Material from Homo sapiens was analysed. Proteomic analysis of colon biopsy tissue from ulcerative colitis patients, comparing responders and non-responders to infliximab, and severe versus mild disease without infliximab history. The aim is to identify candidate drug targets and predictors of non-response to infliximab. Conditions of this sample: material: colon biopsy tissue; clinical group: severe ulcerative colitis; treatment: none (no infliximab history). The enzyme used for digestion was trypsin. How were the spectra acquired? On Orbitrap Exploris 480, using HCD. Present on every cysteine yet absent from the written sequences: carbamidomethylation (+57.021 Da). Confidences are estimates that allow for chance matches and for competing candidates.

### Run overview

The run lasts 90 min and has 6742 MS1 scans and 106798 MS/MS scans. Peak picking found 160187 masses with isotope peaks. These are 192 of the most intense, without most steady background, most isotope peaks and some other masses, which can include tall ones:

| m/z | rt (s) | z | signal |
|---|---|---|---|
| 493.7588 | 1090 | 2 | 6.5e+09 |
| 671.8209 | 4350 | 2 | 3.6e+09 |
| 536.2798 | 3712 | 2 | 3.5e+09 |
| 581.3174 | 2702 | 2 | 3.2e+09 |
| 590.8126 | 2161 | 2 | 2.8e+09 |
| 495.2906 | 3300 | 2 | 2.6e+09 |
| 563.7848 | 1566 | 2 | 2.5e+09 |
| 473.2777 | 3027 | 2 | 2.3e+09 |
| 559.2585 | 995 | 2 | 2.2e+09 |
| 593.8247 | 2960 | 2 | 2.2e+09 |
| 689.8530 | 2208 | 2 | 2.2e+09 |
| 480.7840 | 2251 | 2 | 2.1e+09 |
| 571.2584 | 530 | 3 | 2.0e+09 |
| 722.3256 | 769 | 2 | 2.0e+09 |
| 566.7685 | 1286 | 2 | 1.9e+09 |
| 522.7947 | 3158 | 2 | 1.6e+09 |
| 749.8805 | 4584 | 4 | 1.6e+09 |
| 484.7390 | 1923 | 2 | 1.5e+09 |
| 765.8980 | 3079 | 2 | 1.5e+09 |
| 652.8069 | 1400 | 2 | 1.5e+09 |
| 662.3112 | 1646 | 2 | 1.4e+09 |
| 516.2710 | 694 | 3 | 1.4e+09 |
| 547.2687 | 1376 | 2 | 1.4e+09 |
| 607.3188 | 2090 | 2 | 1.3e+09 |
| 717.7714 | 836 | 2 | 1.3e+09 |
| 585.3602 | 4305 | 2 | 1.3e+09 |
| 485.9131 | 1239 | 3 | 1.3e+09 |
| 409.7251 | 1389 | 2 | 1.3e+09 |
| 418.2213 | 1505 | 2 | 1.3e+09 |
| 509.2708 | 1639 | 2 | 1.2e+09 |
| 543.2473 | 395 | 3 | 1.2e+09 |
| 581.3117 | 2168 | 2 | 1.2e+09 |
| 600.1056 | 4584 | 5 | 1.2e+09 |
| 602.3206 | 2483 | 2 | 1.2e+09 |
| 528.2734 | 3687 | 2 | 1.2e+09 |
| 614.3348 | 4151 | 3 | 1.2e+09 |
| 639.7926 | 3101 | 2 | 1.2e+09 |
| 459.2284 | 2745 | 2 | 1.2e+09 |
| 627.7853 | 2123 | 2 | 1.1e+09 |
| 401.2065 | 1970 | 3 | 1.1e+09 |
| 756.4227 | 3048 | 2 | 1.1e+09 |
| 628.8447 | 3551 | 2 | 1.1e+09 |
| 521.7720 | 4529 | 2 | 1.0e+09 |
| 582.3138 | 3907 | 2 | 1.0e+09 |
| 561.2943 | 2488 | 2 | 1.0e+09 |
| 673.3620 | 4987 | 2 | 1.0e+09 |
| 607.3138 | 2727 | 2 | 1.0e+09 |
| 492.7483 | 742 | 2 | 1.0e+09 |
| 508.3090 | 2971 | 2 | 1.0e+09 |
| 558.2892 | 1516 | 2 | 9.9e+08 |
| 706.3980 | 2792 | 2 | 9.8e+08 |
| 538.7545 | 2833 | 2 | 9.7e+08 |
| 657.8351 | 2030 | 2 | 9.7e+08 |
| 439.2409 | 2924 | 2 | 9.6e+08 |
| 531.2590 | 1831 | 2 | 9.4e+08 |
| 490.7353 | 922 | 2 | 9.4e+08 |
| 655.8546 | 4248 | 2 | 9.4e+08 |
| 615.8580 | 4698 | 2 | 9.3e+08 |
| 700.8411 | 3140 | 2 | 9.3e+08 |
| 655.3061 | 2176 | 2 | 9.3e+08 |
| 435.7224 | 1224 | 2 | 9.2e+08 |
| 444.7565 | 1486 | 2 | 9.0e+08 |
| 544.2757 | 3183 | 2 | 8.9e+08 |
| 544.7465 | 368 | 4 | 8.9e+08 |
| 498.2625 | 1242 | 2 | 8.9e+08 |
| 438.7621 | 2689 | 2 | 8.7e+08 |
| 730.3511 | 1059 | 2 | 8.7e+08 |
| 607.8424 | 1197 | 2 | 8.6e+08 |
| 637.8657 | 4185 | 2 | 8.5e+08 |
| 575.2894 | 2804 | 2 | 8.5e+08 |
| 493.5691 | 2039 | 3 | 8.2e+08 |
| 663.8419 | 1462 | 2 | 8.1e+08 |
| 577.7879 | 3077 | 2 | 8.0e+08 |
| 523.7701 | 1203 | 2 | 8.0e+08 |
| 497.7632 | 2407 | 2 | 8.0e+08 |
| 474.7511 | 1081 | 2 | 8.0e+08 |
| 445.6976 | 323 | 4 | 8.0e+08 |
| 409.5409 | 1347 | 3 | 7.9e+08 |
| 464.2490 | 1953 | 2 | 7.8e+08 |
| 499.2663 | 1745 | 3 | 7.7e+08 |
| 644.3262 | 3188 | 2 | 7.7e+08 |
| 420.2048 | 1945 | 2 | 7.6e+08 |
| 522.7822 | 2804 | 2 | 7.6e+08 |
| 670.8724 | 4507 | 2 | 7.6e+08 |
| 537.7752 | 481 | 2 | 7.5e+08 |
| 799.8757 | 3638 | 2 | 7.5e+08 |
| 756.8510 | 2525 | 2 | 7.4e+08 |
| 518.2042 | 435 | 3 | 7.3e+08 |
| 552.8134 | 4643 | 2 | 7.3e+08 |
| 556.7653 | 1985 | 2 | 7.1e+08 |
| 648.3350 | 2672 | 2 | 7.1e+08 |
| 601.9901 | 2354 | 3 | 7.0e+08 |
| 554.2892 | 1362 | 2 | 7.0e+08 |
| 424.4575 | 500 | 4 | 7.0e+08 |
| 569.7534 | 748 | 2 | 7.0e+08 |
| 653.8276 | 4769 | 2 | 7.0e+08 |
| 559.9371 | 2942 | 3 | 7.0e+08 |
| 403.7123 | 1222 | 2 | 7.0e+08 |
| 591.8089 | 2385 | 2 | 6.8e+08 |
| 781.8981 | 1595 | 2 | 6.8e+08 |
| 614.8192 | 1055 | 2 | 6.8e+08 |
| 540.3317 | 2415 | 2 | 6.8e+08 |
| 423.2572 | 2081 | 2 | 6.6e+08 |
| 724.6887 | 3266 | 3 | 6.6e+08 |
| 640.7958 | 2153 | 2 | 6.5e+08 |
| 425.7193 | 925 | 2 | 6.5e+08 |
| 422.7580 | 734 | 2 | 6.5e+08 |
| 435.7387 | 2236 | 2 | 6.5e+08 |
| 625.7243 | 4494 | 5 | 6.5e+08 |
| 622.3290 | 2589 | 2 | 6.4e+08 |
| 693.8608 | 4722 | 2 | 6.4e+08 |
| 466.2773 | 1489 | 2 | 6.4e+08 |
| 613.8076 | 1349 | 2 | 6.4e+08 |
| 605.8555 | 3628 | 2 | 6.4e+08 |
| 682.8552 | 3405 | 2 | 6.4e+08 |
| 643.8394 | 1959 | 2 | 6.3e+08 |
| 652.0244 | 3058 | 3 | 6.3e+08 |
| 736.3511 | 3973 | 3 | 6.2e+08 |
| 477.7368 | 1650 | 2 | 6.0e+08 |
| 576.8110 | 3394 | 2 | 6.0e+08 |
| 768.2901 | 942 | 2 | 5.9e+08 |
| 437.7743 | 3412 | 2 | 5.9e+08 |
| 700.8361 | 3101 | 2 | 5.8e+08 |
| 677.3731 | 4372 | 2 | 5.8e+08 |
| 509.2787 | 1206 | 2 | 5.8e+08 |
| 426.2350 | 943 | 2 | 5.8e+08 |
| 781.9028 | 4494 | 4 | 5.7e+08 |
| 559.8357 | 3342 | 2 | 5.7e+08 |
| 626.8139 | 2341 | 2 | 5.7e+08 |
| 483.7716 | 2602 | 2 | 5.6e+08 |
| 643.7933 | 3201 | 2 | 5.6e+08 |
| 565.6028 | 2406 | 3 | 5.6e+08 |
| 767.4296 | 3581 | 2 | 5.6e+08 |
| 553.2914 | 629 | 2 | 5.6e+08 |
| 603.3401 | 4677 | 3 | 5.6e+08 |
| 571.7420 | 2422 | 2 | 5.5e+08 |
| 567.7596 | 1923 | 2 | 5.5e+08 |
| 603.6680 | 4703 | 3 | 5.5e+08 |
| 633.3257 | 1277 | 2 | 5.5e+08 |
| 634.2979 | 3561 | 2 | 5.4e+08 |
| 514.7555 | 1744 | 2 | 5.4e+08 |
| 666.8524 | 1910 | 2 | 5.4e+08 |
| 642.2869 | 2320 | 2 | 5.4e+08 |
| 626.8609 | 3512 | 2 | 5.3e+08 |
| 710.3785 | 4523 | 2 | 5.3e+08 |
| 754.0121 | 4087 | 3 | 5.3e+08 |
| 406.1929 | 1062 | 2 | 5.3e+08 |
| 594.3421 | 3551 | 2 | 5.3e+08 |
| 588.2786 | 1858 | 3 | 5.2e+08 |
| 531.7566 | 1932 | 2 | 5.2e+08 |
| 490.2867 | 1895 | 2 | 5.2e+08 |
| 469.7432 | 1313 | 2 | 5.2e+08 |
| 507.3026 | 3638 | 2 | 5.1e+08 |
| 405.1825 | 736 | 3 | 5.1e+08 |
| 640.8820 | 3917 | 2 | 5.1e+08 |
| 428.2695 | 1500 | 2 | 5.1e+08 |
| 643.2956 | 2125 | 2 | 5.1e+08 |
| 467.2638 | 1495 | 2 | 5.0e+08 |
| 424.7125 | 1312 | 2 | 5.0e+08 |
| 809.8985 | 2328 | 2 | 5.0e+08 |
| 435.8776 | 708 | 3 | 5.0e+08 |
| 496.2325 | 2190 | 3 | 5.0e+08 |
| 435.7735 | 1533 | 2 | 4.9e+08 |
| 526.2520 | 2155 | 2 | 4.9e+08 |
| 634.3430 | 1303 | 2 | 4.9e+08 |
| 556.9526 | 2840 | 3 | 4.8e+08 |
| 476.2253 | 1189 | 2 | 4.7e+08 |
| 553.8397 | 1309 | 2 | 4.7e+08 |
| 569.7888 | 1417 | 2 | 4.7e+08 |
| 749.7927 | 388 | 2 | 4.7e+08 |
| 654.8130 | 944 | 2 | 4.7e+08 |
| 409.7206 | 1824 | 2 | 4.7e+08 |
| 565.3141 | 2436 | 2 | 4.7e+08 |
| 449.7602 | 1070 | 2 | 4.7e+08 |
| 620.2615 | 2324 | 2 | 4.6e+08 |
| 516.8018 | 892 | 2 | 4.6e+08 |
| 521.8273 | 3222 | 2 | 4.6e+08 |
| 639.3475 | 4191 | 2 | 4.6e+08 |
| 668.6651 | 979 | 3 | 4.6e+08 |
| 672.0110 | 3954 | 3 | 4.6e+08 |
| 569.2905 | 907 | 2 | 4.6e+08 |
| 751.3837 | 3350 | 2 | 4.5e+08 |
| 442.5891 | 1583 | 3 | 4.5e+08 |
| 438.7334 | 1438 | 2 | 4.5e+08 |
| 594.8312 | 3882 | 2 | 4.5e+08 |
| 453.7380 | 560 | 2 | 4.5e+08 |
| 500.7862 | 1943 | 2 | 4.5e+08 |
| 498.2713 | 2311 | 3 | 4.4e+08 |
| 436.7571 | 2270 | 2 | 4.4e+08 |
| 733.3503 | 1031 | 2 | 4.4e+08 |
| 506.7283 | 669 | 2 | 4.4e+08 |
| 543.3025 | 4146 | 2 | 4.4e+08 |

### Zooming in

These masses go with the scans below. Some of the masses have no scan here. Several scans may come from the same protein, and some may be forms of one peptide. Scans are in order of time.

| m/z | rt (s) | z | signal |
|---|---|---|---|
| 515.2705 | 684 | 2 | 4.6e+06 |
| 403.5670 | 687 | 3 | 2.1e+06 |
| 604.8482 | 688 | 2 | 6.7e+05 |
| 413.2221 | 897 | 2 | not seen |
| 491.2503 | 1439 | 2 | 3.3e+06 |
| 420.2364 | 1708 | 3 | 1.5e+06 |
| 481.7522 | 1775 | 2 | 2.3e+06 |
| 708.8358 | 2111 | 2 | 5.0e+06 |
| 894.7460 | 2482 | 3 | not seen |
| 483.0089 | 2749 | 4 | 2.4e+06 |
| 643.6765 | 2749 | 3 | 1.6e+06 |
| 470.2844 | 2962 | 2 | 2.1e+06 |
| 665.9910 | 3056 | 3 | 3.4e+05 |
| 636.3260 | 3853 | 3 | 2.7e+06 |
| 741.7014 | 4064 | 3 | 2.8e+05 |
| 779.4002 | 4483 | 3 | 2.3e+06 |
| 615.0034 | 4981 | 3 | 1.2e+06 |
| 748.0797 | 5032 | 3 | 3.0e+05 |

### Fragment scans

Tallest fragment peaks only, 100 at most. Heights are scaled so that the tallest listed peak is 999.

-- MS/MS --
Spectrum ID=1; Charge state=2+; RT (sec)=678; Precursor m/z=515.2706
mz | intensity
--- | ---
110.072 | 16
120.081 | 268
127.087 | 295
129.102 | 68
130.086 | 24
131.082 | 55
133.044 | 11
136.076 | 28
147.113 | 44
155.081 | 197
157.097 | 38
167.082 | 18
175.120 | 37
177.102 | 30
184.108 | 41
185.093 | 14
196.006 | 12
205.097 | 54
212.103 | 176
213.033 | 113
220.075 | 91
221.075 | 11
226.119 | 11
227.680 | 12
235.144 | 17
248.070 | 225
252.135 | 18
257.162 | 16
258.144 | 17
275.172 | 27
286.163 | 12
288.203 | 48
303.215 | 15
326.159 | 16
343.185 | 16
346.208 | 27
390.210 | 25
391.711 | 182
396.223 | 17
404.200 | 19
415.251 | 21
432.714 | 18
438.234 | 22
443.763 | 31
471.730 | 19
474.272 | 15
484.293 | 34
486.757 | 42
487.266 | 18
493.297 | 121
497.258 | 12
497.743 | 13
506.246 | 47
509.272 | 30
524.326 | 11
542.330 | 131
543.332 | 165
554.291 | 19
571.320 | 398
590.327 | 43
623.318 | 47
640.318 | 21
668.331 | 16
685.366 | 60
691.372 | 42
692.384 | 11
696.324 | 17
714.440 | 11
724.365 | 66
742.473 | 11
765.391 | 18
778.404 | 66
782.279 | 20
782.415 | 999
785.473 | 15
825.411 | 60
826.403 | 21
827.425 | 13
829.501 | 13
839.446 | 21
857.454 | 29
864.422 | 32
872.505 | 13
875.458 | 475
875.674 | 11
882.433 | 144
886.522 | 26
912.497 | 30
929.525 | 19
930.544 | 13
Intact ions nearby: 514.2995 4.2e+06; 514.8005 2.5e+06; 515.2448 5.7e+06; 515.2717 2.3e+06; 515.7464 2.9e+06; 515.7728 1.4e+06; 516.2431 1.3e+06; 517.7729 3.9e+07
Peaks accounted for:
| m/z | ion |
|---|---|
| 175.120 | y1 |
| 390.210 | y4 |
| 590.327 | y6 |
| 691.372 | y7 |
| 778.404 | y8 |
| 875.458 | y9 |
| 438.234 | y9++ |
| 486.757 | y10++ |
| 155.081 | b2 |
| 252.135 | b3 |
| 640.318 | b7 |
| 857.454 | y9-H2O |
| 127.087 | a2 |
| 258.144 | int SLG |
Proposed sequence: GPPSTSLGASR, confident

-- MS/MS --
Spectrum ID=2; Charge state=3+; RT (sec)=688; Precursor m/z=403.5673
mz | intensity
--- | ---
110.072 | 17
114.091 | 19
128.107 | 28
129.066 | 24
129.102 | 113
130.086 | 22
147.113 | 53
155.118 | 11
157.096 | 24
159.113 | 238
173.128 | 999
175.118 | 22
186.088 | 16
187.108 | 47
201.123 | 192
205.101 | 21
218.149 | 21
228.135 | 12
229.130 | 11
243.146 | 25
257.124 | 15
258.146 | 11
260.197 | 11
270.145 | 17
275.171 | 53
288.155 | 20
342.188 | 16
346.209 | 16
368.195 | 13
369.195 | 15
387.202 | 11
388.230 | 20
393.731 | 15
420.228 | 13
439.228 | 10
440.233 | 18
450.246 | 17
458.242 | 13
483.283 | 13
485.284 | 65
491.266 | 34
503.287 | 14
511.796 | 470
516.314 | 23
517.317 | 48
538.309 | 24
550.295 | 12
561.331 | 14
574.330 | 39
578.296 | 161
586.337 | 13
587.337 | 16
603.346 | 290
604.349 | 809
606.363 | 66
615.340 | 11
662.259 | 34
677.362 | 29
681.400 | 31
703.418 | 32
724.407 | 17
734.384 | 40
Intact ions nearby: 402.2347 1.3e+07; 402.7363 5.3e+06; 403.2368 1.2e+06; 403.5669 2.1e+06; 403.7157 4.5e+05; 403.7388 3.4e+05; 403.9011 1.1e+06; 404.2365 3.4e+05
Peaks accounted for:
| m/z | ion |
|---|---|
| 175.118 | y1 |
| 388.230 | y4 |
| 485.284 | y5 |
| 243.146 | y5++ |
| 681.400 | y7 |
| 483.283 | y9++ |
| 511.796 | y10++ |
| 561.331 | y11++ |
| 187.108 | b2 |
| 724.407 | b7 |
| 503.287 | y10-NH3++ |
| 159.113 | a2 |
| 342.188 | int GQR |
Proposed sequence: SVGQRPVPGVGR, confident

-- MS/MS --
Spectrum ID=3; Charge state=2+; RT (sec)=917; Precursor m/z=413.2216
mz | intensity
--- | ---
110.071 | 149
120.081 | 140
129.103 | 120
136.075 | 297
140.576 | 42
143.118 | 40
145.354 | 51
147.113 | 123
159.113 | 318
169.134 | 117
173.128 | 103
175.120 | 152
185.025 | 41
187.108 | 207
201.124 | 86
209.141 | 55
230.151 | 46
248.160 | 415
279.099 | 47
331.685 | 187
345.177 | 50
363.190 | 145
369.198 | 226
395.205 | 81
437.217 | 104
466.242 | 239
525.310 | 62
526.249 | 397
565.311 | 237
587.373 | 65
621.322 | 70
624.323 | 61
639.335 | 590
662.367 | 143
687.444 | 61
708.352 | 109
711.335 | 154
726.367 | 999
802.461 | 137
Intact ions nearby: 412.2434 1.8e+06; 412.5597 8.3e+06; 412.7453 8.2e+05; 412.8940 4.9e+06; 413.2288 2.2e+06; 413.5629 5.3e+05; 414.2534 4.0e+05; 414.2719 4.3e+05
Peaks accounted for:
| m/z | ion |
|---|---|
| 147.113 | y1 |
| 248.160 | y2 |
| 363.190 | y3 |
| 526.249 | y4 |
| 639.335 | y5 |
| 726.367 | y6 |
| 187.108 | b2 |
| 129.103 | y1-H2O |
| 230.151 | y2-H2O |
| 345.177 | y3-H2O |
| 621.322 | y5-H2O |
| 708.352 | y6-H2O |
| 159.113 | a2 |
| 173.128 | int SI-CO |
| 201.124 | int SI |
| 279.099 | int YD |
| 136.075 | immonium Y |
Proposed sequence: VSIYDTK, confident

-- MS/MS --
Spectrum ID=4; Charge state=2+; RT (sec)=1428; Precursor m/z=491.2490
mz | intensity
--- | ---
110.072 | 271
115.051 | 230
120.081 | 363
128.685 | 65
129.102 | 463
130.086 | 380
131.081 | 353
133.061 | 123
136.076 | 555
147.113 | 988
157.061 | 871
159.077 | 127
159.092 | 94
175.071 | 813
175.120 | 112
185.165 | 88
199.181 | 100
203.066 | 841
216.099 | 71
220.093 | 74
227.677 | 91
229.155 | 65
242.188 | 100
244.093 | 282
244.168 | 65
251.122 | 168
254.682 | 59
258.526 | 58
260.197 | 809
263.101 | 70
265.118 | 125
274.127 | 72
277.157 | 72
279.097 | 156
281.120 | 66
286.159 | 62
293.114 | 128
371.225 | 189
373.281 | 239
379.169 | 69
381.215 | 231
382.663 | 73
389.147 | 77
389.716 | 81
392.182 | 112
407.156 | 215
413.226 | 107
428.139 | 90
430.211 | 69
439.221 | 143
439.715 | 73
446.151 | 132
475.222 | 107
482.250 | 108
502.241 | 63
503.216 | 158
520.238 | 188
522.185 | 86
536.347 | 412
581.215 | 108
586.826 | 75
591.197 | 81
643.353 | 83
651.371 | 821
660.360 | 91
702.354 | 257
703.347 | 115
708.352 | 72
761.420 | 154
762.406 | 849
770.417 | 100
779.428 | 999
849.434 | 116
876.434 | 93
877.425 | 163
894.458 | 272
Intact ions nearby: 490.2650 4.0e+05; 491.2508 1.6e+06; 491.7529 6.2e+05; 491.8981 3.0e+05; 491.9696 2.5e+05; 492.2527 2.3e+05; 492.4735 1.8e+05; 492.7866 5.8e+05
Peaks accounted for:
| m/z | ion |
|---|---|
| 147.113 | y1 |
| 260.197 | y2 |
| 373.281 | y3 |
| 536.347 | y4 |
| 651.371 | y5 |
| 779.428 | y6 |
| 894.458 | y7 |
| 203.066 | b2 |
| 446.151 | b4 |
| 129.102 | y1-H2O |
| 130.086 | y1-NH3 |
| 242.188 | y2-H2O |
| 761.420 | y6-H2O |
| 762.406 | y6-NH3 |
| 381.215 | y6-H2O++ |
| 877.425 | y7-NH3 |
| 439.221 | y7-NH3++ |
| 428.139 | b4-H2O |
| 175.071 | a2 |
| 216.099 | int DQ-CO |
| 244.093 | int DQ |
| 277.157 | int YI |
| 279.097 | int DY |
| 392.182 | int DYI |
| 407.156 | int QDY |
| 520.238 | int QDYI |
| 522.185 | int DQDY |
| 136.076 | immonium Y |
Proposed sequence: SDQDYILK, confident

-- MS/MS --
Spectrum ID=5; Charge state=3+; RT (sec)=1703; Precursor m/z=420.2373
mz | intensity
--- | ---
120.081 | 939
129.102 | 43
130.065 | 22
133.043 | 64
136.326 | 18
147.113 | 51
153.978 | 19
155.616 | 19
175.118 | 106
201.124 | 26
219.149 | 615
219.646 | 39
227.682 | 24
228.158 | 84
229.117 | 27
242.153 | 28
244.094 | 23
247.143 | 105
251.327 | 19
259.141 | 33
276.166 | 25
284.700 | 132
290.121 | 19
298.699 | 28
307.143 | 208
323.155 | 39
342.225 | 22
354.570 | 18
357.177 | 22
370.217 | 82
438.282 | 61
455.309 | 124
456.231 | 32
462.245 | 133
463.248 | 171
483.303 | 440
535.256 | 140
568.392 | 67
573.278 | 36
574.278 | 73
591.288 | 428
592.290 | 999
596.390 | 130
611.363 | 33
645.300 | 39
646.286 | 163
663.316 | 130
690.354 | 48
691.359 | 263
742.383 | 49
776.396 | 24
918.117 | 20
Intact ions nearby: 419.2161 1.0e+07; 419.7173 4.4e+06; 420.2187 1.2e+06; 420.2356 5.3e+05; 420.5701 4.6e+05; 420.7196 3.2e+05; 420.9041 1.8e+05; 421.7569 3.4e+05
Peaks accounted for:
| m/z | ion |
|---|---|
| 147.113 | y1 |
| 307.143 | y2 |
| 535.256 | y4 |
| 663.316 | y5 |
| 776.396 | y6 |
| 370.217 | b4 |
| 483.303 | b5 |
| 242.153 | b5++ |
| 596.390 | b6 |
| 298.699 | b6++ |
| 129.102 | y1-H2O |
| 290.121 | y2-NH3 |
| 645.300 | y5-H2O |
| 646.286 | y5-NH3 |
| 323.155 | y5-H2O++ |
| 342.225 | a4 |
| 455.309 | a5 |
| 568.392 | a6 |
| 357.177 | int LQD |
| 133.043 | immonium C(cam) |
Proposed sequence: GR[Dimethyl]GALLQDICK, fairly confident

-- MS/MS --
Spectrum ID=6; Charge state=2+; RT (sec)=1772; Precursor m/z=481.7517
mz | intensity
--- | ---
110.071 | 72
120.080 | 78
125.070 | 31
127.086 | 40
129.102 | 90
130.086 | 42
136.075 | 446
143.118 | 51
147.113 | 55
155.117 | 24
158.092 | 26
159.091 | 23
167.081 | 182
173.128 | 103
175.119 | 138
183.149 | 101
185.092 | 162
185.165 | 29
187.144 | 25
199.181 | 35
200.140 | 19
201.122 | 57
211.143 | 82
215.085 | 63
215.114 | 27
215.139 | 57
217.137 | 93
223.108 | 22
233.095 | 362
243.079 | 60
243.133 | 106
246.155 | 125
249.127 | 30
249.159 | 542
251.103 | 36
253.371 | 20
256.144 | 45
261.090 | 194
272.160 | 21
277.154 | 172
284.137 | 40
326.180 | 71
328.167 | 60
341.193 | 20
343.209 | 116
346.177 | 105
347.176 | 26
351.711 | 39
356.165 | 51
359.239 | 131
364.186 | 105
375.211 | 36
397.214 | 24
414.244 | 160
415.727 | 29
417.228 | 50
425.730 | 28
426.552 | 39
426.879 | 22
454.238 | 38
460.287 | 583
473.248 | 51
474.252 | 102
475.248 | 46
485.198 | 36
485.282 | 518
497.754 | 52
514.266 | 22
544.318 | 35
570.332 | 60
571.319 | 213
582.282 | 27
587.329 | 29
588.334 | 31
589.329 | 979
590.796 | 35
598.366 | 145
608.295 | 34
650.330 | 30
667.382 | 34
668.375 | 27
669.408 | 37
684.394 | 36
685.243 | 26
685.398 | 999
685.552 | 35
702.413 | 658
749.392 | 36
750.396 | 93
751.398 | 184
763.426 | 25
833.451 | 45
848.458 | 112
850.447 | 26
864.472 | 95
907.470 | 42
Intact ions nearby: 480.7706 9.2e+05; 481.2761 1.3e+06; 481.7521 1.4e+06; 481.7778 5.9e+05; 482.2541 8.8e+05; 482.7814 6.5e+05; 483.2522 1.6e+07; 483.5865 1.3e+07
Peaks accounted for:
| m/z | ion |
|---|---|
| 175.119 | y1 |
| 246.155 | y2 |
| 359.239 | y3 |
| 460.287 | y4 |
| 589.329 | y5 |
| 702.413 | y6 |
| 351.711 | y6++ |
| 833.451 | y7 |
| 417.228 | y7++ |
| 261.090 | b2 |
| 158.092 | y1-NH3 |
| 571.319 | y5-H2O |
| 243.079 | b2-H2O |
| 356.165 | b3-H2O |
| 233.095 | a2 |
| 346.177 | a3 |
| 187.144 | int TL-CO |
| 215.139 | int TL |
| 243.133 | int IE |
Proposed sequence: EMIETLAR, confident
Apparently also in the isolation window: LYSIAAPAR (2+, m/z 481.28): b2 277.154, y3 343.209, b3 364.186, y4 414.244, y5 485.282, y6 598.366, y7 685.398, y8 848.458

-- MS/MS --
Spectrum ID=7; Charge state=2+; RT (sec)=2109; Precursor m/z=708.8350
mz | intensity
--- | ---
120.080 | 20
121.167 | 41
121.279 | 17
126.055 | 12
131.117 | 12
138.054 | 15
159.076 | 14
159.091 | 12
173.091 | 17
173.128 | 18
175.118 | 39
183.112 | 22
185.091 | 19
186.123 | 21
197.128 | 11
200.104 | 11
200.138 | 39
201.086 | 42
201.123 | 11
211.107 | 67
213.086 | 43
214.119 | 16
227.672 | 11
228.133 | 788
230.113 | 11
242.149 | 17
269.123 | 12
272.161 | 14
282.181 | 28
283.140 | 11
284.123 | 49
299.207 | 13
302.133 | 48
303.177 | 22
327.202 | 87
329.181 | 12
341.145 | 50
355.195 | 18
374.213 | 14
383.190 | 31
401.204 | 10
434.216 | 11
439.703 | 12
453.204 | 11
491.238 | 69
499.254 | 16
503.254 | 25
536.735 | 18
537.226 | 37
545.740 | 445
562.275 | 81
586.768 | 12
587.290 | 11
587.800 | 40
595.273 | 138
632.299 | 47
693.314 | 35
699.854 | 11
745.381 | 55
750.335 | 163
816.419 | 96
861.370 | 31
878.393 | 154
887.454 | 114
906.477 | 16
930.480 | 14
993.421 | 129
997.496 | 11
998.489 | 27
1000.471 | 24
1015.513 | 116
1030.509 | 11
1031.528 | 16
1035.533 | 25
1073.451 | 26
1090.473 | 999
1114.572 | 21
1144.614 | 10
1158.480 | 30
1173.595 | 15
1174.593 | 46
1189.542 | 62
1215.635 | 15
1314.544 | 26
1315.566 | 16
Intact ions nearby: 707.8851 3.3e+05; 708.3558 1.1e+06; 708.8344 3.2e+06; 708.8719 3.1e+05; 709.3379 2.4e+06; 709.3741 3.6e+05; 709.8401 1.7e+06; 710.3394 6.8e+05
Peaks accounted for:
| m/z | ion |
|---|---|
| 175.118 | y1 |
| 303.177 | y2 |
| 434.216 | y3 |
| 491.238 | y4 |
| 562.275 | y5 |
| 693.314 | y6 |
| 750.335 | y7 |
| 878.393 | y8 |
| 439.703 | y8++ |
| 993.421 | y9 |
| 1090.473 | y10 |
| 545.740 | y10++ |
| 1189.542 | y11 |
| 595.273 | y11++ |
| 228.133 | b2 |
| 327.202 | b3 |
| 861.370 | y8-NH3 |
| 1073.451 | y10-NH3 |
| 536.735 | y10-H2O++ |
| 537.226 | y10-NH3++ |
| 211.107 | b2-NH3 |
| 200.138 | a2 |
| 299.207 | a3 |
| 185.091 | int PD-CO |
| 186.123 | int NV-CO |
| 197.128 | int VP |
| 213.086 | int PD |
| 214.119 | int NV |
| 341.145 | int PDQ |
Proposed sequence: LNVPDQGMAGMQR, confident

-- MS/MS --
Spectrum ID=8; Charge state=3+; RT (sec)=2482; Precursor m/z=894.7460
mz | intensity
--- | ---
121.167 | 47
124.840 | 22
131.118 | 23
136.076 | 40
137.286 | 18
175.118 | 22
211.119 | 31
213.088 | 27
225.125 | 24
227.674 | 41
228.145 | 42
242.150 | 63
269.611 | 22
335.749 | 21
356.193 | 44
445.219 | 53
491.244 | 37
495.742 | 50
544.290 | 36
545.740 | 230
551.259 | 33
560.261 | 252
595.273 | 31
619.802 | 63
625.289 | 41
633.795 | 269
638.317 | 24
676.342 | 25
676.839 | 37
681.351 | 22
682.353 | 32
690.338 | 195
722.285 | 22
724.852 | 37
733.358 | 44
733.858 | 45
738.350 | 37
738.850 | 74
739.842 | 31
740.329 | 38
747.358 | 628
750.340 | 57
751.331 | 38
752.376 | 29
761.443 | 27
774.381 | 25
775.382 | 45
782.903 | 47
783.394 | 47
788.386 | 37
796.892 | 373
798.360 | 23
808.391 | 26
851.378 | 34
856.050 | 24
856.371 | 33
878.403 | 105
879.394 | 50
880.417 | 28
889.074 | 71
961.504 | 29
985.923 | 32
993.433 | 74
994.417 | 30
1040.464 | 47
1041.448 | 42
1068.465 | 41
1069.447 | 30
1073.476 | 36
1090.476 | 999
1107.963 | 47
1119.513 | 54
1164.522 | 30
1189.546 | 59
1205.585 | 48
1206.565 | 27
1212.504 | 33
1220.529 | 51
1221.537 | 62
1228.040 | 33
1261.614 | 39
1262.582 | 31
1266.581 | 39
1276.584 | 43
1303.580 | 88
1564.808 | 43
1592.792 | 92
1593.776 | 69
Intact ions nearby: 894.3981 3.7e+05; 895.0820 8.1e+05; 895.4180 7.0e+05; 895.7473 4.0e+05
Relative to scan 7, this peptide measures about 1265.56 Da heavier. Shared peaks include scan 7's y4, y7, y8, y9, y10, y10++, y11 and y11++. Shifted by that mass: scan 7's b3 to 1592.792 (b14 here).
Peaks accounted for:
| m/z | ion |
|---|---|
| 175.118 | y1 |
| 491.244 | y4 |
| 750.340 | y7 |
| 878.403 | y8 |
| 993.433 | y9 |
| 1090.476 | y10 |
| 545.740 | y10++ |
| 1189.546 | y11 |
| 595.273 | y11++ |
| 1303.580 | y12 |
| 1228.040 | y22++ |
| 228.145 | b2 |
| 638.317 | b6 |
| 775.382 | b7 |
| 445.219 | b8++ |
| 495.742 | b9++ |
| 1119.513 | b10 |
| 560.261 | b10++ |
| 1266.581 | b11 |
| 633.795 | b11++ |
| 690.338 | b12++ |
| 747.358 | b13++ |
| 1592.792 | b14 |
| 796.892 | b14++ |
| 211.119 | b2-NH3 |
| 551.259 | b10-H2O++ |
| 625.289 | b11-NH3++ |
| 738.350 | b13-H2O++ |
| 738.850 | b13-NH3++ |
| 788.386 | b14-NH3++ |
| 889.074 | parent-NH3+++ |
| 213.088 | int PD |
Proposed sequence: ARPPSEHNTEFLNVPDQGMAGMQR, fairly confident

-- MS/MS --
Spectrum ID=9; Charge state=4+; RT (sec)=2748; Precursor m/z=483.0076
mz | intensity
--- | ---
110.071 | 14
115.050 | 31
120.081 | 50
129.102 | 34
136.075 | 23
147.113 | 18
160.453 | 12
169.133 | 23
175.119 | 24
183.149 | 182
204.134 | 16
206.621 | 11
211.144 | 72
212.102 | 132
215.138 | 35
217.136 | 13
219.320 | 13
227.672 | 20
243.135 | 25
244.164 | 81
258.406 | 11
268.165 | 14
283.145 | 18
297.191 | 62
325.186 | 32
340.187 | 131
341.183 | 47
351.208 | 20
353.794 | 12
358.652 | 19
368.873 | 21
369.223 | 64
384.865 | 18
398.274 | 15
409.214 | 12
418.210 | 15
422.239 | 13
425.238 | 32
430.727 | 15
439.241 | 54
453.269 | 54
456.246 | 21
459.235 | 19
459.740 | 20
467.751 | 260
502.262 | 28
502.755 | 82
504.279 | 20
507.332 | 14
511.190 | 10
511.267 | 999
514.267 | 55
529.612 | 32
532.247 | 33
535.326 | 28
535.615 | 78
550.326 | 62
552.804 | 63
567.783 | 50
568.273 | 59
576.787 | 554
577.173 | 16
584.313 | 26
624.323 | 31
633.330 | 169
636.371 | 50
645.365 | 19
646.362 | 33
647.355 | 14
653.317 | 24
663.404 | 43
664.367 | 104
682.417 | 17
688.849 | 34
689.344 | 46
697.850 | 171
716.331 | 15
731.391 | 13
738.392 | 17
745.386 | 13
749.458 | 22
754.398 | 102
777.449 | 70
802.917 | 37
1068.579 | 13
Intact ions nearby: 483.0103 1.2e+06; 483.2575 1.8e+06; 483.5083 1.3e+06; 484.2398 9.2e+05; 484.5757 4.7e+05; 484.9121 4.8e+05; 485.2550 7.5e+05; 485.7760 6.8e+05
Peaks accounted for:
| m/z | ion |
|---|---|
| 175.119 | y1 |
| 369.223 | y3 |
| 439.241 | y8++ |
| 467.751 | y9++ |
| 511.267 | y10++ |
| 341.183 | y10+++ |
| 576.787 | y11++ |
| 384.865 | y11+++ |
| 633.330 | y12++ |
| 697.850 | y13++ |
| 754.398 | y14++ |
| 802.917 | y15++ |
| 535.615 | y15+++ |
| 115.050 | b2 |
| 212.102 | b3 |
| 325.186 | b4 |
| 422.239 | b5 |
| 535.326 | b6 |
| 664.367 | b7 |
| 777.449 | b8 |
| 430.727 | y8-NH3++ |
| 459.235 | y9-NH3++ |
| 502.262 | y10-H2O++ |
| 502.755 | y10-NH3++ |
| 567.783 | y11-H2O++ |
| 568.273 | y11-NH3++ |
| 624.323 | y12-H2O++ |
| 688.849 | y13-H2O++ |
| 689.344 | y13-NH3++ |
| 745.386 | y14-H2O++ |
| 646.362 | b7-H2O |
| 297.191 | a4 |
| 636.371 | a7 |
| 749.458 | a8 |
| 183.149 | int PL-CO |
| 211.144 | int PL |
| 215.138 | int LE-CO |
| 243.135 | int LE |
| 268.165 | int GPL |
| 340.187 | int PLE |
| 453.269 | int LPLE |
| 550.326 | int PLPLE |
| 584.313 | int PLEIM |
| 663.404 | int PLPLEI |
| 110.071 | immonium H |
| 459.740 | y9-NH3++ isotope |
Proposed sequence: GGPLPLEIMSGGGTHRPPR, confident

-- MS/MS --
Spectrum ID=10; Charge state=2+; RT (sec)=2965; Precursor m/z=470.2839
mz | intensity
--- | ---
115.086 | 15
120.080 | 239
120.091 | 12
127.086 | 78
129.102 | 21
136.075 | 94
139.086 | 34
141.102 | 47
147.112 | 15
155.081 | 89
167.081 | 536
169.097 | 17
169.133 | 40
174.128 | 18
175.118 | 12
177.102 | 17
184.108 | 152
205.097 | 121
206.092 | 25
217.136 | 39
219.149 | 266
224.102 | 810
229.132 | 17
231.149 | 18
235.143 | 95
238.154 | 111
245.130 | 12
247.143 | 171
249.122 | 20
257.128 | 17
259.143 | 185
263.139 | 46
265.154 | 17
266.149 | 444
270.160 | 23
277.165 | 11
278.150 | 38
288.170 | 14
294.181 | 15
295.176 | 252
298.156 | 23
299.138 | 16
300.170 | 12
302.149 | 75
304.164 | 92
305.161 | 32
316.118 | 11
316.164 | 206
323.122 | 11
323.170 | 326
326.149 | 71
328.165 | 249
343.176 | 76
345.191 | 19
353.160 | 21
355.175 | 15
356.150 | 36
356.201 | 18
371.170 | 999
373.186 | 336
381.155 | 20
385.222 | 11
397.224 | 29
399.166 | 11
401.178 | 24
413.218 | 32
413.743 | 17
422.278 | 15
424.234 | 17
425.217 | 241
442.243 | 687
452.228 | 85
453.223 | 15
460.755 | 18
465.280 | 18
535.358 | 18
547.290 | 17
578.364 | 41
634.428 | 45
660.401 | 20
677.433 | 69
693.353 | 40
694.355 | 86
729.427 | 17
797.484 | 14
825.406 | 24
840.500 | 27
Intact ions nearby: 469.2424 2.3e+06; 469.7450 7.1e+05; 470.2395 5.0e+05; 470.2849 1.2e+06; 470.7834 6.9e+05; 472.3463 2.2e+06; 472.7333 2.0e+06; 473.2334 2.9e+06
Peaks accounted for:
| m/z | ion |
|---|---|
| 147.112 | y1 |
| 294.181 | y2 |
| 465.280 | y3 |
| 578.364 | y4 |
| 677.433 | y5 |
| 840.500 | y6 |
| 263.139 | b2 |
| 129.102 | y1-H2O |
| 660.401 | y5-NH3 |
| 245.130 | b2-H2O |
| 235.143 | a2 |
| 120.080 | immonium F |
| 136.075 | immonium Y |
Proposed sequence: VYVLK[Carbamyl]FK, tentative

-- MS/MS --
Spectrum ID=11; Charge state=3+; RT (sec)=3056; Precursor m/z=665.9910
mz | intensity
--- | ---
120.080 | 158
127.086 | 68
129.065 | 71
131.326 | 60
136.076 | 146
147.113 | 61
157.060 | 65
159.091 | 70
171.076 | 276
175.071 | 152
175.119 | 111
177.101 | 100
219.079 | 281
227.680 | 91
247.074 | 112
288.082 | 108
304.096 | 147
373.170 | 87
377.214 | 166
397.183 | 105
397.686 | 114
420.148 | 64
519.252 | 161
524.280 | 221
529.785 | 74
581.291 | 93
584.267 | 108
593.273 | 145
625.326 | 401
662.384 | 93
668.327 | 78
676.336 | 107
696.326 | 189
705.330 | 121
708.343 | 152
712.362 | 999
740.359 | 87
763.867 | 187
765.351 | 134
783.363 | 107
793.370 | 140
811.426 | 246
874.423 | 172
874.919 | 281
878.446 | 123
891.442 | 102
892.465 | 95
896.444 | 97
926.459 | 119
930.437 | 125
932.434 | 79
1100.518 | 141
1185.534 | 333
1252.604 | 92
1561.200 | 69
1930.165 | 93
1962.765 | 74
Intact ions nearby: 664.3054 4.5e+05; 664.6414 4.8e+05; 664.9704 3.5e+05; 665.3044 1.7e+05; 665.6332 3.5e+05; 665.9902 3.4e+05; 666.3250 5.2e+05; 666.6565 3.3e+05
Peaks accounted for:
| m/z | ion |
|---|---|
| 175.119 | y1 |
| 377.214 | y3 |
| 524.280 | y4 |
| 625.326 | y5 |
| 712.362 | y6 |
| 811.426 | y7 |
| 926.459 | y8 |
| 1100.518 | y10 |
| 175.071 | b2 |
| 696.326 | b7 |
| 783.363 | b8 |
| 896.444 | b9 |
| 1185.534 | b12 |
| 593.273 | b12++ |
| 874.423 | y16-NH3++ |
| 157.060 | b2-H2O |
| 765.351 | b8-H2O |
| 878.446 | b9-H2O |
| 584.267 | b12-H2O++ |
| 120.080 | immonium F |
| 874.919 | y16-NH3++ isotope |
Proposed sequence: SSGDVHLSISSDVSTFTTR, confident

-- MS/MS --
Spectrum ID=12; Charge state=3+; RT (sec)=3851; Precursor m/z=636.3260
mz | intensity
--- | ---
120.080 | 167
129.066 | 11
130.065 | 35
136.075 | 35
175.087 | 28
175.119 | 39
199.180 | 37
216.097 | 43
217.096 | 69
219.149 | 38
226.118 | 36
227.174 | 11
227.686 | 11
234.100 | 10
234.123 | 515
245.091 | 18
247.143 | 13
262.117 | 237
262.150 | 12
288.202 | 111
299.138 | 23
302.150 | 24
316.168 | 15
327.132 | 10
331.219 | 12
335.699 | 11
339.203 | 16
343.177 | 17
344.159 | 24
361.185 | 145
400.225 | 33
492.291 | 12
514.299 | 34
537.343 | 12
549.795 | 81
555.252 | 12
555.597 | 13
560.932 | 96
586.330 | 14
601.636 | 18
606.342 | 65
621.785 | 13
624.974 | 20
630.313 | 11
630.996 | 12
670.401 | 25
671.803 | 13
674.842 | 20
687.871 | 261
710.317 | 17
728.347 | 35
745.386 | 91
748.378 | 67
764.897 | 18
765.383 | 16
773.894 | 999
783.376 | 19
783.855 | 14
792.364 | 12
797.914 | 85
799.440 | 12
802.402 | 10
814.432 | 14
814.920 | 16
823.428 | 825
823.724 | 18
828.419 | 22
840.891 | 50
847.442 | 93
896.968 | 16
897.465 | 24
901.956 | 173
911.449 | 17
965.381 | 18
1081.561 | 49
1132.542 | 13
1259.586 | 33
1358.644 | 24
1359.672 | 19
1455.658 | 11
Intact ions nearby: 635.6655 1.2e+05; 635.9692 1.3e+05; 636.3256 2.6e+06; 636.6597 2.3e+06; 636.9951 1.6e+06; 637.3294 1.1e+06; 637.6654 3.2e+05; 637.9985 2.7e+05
Peaks accounted for:
| m/z | ion |
|---|---|
| 175.119 | y1 |
| 288.202 | y2 |
| 514.299 | y4 |
| 670.401 | y5 |
| 335.699 | y5++ |
| 799.440 | y6 |
| 400.225 | y6++ |
| 549.795 | y9++ |
| 606.342 | y10++ |
| 687.871 | y11++ |
| 745.386 | y12++ |
| 773.894 | y13++ |
| 823.428 | y14++ |
| 896.968 | y15++ |
| 262.117 | b2 |
| 361.185 | b3 |
| 911.449 | y7-NH3 |
| 1081.561 | y9-NH3 |
| 764.897 | y13-H2O++ |
| 765.383 | y13-NH3++ |
| 814.432 | y14-H2O++ |
| 814.920 | y14-NH3++ |
| 245.091 | b2-NH3 |
| 343.177 | b3-H2O |
| 344.159 | b3-NH3 |
| 792.364 | b7-NH3 |
| 234.123 | a2 |
| 630.313 | parent-H2O+++ |
| 219.149 | int FV-CO |
| 247.143 | int FV |
| 120.080 | immonium F |
| 136.075 | immonium Y |
| 897.465 | y15++ isotope |
Proposed sequence: NFVGDYLGLEERPELR, confident

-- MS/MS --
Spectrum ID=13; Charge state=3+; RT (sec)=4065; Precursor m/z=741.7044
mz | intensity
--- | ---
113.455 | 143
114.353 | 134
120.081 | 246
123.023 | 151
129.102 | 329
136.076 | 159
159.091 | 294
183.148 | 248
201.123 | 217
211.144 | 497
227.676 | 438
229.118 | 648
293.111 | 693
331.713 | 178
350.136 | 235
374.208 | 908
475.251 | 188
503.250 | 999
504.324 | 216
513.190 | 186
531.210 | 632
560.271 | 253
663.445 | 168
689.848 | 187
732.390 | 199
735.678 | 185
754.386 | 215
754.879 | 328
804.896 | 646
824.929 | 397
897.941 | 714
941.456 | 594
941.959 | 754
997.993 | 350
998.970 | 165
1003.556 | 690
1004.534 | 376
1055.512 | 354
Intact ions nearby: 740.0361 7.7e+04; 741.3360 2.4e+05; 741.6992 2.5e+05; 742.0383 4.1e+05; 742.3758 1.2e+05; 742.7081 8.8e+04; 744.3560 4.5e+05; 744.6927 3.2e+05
Peaks accounted for:
| m/z | ion |
|---|---|
| 504.324 | y4 |
| 1003.556 | y9 |
| 689.848 | y12++ |
| 754.386 | y13++ |
| 804.896 | y14++ |
| 897.941 | y15++ |
| 941.456 | y16++ |
| 997.993 | y17++ |
| 1055.512 | y18++ |
| 229.118 | b2 |
| 129.102 | y1-H2O |
| 201.123 | a2 |
| 120.081 | immonium F |
| 159.091 | immonium W |
| 941.959 | y16++ isotope |
Proposed sequence: LDLSWTESCKPTATEPLFK, confident

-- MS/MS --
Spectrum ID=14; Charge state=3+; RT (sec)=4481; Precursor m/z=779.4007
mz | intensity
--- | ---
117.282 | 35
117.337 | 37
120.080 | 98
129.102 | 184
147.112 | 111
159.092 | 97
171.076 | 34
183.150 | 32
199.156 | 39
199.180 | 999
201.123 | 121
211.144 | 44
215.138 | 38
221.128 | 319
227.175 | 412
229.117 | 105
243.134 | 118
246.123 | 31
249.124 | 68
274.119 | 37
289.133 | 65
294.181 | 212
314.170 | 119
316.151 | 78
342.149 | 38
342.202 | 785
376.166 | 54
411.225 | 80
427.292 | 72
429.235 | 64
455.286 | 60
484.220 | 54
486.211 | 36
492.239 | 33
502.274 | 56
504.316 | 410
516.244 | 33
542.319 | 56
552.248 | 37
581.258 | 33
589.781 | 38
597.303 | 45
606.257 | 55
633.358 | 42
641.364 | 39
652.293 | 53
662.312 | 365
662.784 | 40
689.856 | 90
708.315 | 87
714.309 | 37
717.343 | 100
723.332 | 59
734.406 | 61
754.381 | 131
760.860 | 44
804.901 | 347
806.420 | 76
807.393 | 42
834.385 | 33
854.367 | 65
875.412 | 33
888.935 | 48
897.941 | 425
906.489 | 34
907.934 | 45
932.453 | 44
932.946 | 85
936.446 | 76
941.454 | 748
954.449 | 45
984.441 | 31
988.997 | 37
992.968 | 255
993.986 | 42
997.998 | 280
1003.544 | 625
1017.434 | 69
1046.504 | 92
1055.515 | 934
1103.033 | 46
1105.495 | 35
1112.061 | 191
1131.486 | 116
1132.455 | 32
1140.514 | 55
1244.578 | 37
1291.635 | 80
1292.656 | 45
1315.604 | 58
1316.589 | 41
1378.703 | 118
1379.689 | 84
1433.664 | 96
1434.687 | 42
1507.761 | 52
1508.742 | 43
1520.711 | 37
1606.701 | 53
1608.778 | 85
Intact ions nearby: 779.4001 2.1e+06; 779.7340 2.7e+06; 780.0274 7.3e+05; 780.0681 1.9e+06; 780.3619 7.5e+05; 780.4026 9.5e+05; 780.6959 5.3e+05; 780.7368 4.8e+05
Compared with scan 13, this peptide measures about 113.09 Da heavier. The peaks in common include scan 13's y9, y12++, y13++, y14++, y15++, y16++, y17++ and y18++. Shifted by that mass: scan 13's b2 to 342.202 (b3 here).
Peaks accounted for:
| m/z | ion |
|---|---|
| 147.112 | y1 |
| 294.181 | y2 |
| 504.316 | y4 |
| 633.358 | y5 |
| 734.406 | y6 |
| 906.489 | y8 |
| 1003.544 | y9 |
| 502.274 | y9++ |
| 1378.703 | y12 |
| 689.856 | y12++ |
| 1507.761 | y13 |
| 754.381 | y13++ |
| 1608.778 | y14 |
| 804.901 | y14++ |
| 897.941 | y15++ |
| 941.454 | y16++ |
| 997.998 | y17++ |
| 1055.515 | y18++ |
| 1112.061 | y19++ |
| 227.175 | b2 |
| 342.202 | b3 |
| 455.286 | b4 |
| 542.319 | b5 |
| 129.102 | y1-H2O |
| 888.935 | y15-H2O++ |
| 932.453 | y16-H2O++ |
| 932.946 | y16-NH3++ |
| 988.997 | y17-H2O++ |
| 1046.504 | y18-H2O++ |
| 1103.033 | y19-H2O++ |
| 907.934 | b16-H2O++ |
| 199.180 | a2 |
| 427.292 | a4 |
| 183.150 | int PL-CO |
| 201.123 | int LS |
| 211.144 | int PL |
| 229.117 | int LD |
| 246.123 | int SW-CO |
| 274.119 | int SW |
| 289.133 | int CK |
| 316.151 | int DLS |
| 376.166 | int SCK |
| 429.235 | int LDLS |
| 120.080 | immonium F |
| 159.092 | immonium W |
Proposed sequence: LLDLSWTESCKPTATEPLFK, confident

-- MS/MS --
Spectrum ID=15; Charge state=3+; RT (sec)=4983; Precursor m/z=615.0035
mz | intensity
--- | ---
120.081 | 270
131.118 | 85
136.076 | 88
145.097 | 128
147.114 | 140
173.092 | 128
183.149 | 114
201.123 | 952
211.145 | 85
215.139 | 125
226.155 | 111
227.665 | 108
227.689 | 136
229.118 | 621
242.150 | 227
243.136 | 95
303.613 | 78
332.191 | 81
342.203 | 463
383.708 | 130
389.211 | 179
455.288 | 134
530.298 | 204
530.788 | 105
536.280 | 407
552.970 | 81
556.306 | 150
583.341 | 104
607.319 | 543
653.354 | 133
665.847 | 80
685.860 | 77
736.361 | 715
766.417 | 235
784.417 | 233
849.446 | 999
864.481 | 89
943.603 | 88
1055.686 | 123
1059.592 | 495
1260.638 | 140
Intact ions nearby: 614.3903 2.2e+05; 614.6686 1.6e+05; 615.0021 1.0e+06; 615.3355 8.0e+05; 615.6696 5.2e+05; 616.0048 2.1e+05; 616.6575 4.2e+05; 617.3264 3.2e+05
Peaks accounted for:
| m/z | ion |
|---|---|
| 147.114 | y1 |
| 332.191 | y3 |
| 389.211 | y4 |
| 536.280 | y5 |
| 607.319 | y6 |
| 736.361 | y7 |
| 849.446 | y8 |
| 1059.592 | y10 |
| 530.298 | y10++ |
| 1260.638 | y12 |
| 864.481 | y16++ |
| 229.118 | b2 |
| 342.203 | b3 |
| 455.288 | b4 |
| 583.341 | b5 |
| 784.417 | b7 |
| 685.860 | y13-H2O++ |
| 653.354 | b6-NH3 |
| 766.417 | b7-H2O |
| 201.123 | a2 |
| 183.149 | int PL-CO |
| 211.145 | int PL |
| 215.139 | int LE-CO |
| 242.150 | int LQ |
| 243.136 | int LE |
| 120.081 | immonium F |
Proposed sequence: DIILQSNPLLEAFGNAK, confident

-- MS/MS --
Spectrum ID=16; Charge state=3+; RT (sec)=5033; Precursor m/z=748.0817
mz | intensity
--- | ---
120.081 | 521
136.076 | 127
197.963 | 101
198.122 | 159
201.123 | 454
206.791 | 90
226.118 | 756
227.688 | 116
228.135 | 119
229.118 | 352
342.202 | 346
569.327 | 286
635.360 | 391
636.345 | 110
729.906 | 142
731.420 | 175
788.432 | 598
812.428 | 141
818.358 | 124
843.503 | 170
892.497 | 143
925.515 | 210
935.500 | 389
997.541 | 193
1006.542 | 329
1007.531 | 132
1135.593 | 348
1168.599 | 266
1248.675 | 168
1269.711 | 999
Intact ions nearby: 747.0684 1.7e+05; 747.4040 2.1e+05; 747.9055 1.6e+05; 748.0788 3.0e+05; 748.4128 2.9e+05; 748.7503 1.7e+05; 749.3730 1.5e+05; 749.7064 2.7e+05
Peaks accounted for:
| m/z | ion |
|---|---|
| 731.420 | y6 |
| 788.432 | y7 |
| 935.500 | y8 |
| 1006.542 | y9 |
| 1135.593 | y10 |
| 1248.675 | y11 |
| 729.906 | y13++ |
| 229.118 | b2 |
| 342.202 | b3 |
| 201.123 | a2 |
| 120.081 | immonium F |
Proposed sequence: DIILQSNPLLEAFGNAK[Carbamyl]TVR, doubtful

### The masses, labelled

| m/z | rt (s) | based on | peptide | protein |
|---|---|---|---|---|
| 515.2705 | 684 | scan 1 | GPPSTSLGASR | MYO1F |
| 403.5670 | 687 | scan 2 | SVGQRPVPGVGR | MYO1F |
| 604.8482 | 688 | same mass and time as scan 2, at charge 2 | SVGQRPVPGVGR | MYO1F |
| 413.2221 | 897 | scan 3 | VSIYDTK | CD2 |
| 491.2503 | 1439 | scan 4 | SDQDYILK | PA2G4 |
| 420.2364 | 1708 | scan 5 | GR[Dimethyl]GALLQDICK | WIPF2 |
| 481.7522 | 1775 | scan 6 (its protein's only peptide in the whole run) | EMIETLAR | OLR1 (rests on one peptide) |
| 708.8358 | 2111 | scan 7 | LNVPDQGMAGMQR | MYO1F |
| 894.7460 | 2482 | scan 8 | ARPPSEHNTEFLNVPDQGMAGMQR | MYO1F |
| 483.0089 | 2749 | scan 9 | GGPLPLEIMSGGGTHRPPR | MYO1F |
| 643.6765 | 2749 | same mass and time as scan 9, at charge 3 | GGPLPLEIMSGGGTHRPPR | MYO1F |
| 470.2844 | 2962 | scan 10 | VYVLK[Carbamyl]FK (only a guess) | ADRM1, if the peptide is right |
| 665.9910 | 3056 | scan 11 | SSGDVHLSISSDVSTFTTR | PICALM |
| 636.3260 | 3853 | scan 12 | NFVGDYLGLEERPELR | MYO1F |
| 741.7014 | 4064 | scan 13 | LDLSWTESCKPTATEPLFK | PARP4 |
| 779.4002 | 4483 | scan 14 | LLDLSWTESCKPTATEPLFK | PARP4 |
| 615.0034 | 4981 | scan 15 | DIILQSNPLLEAFGNAK | MYO1F (or a close relative) |
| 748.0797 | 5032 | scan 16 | DIILQSNPLLEAFGNAK[Carbamyl]TVR (only a guess) | MYO1F (or a close relative), if the peptide is right |

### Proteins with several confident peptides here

- Scans 1, 2, 7, 8, 9, 12 and 15: 7 peptides of Unconventional myosin-If (MYO1F, O00160). These scans cover residues 142-158, 738-753, 964-993, 997-1020 and 1023-1034 of its 1098 residues. 1 of the peptides could also come from a close relative. Scan 16 may belong here too.
- Scans 13 and 14: 2 peptides of Protein mono-ADP-ribosyltransferase PARP4 (PARP4, Q9UKK3). These scans cover residues 1284-1303 of its 1724 residues.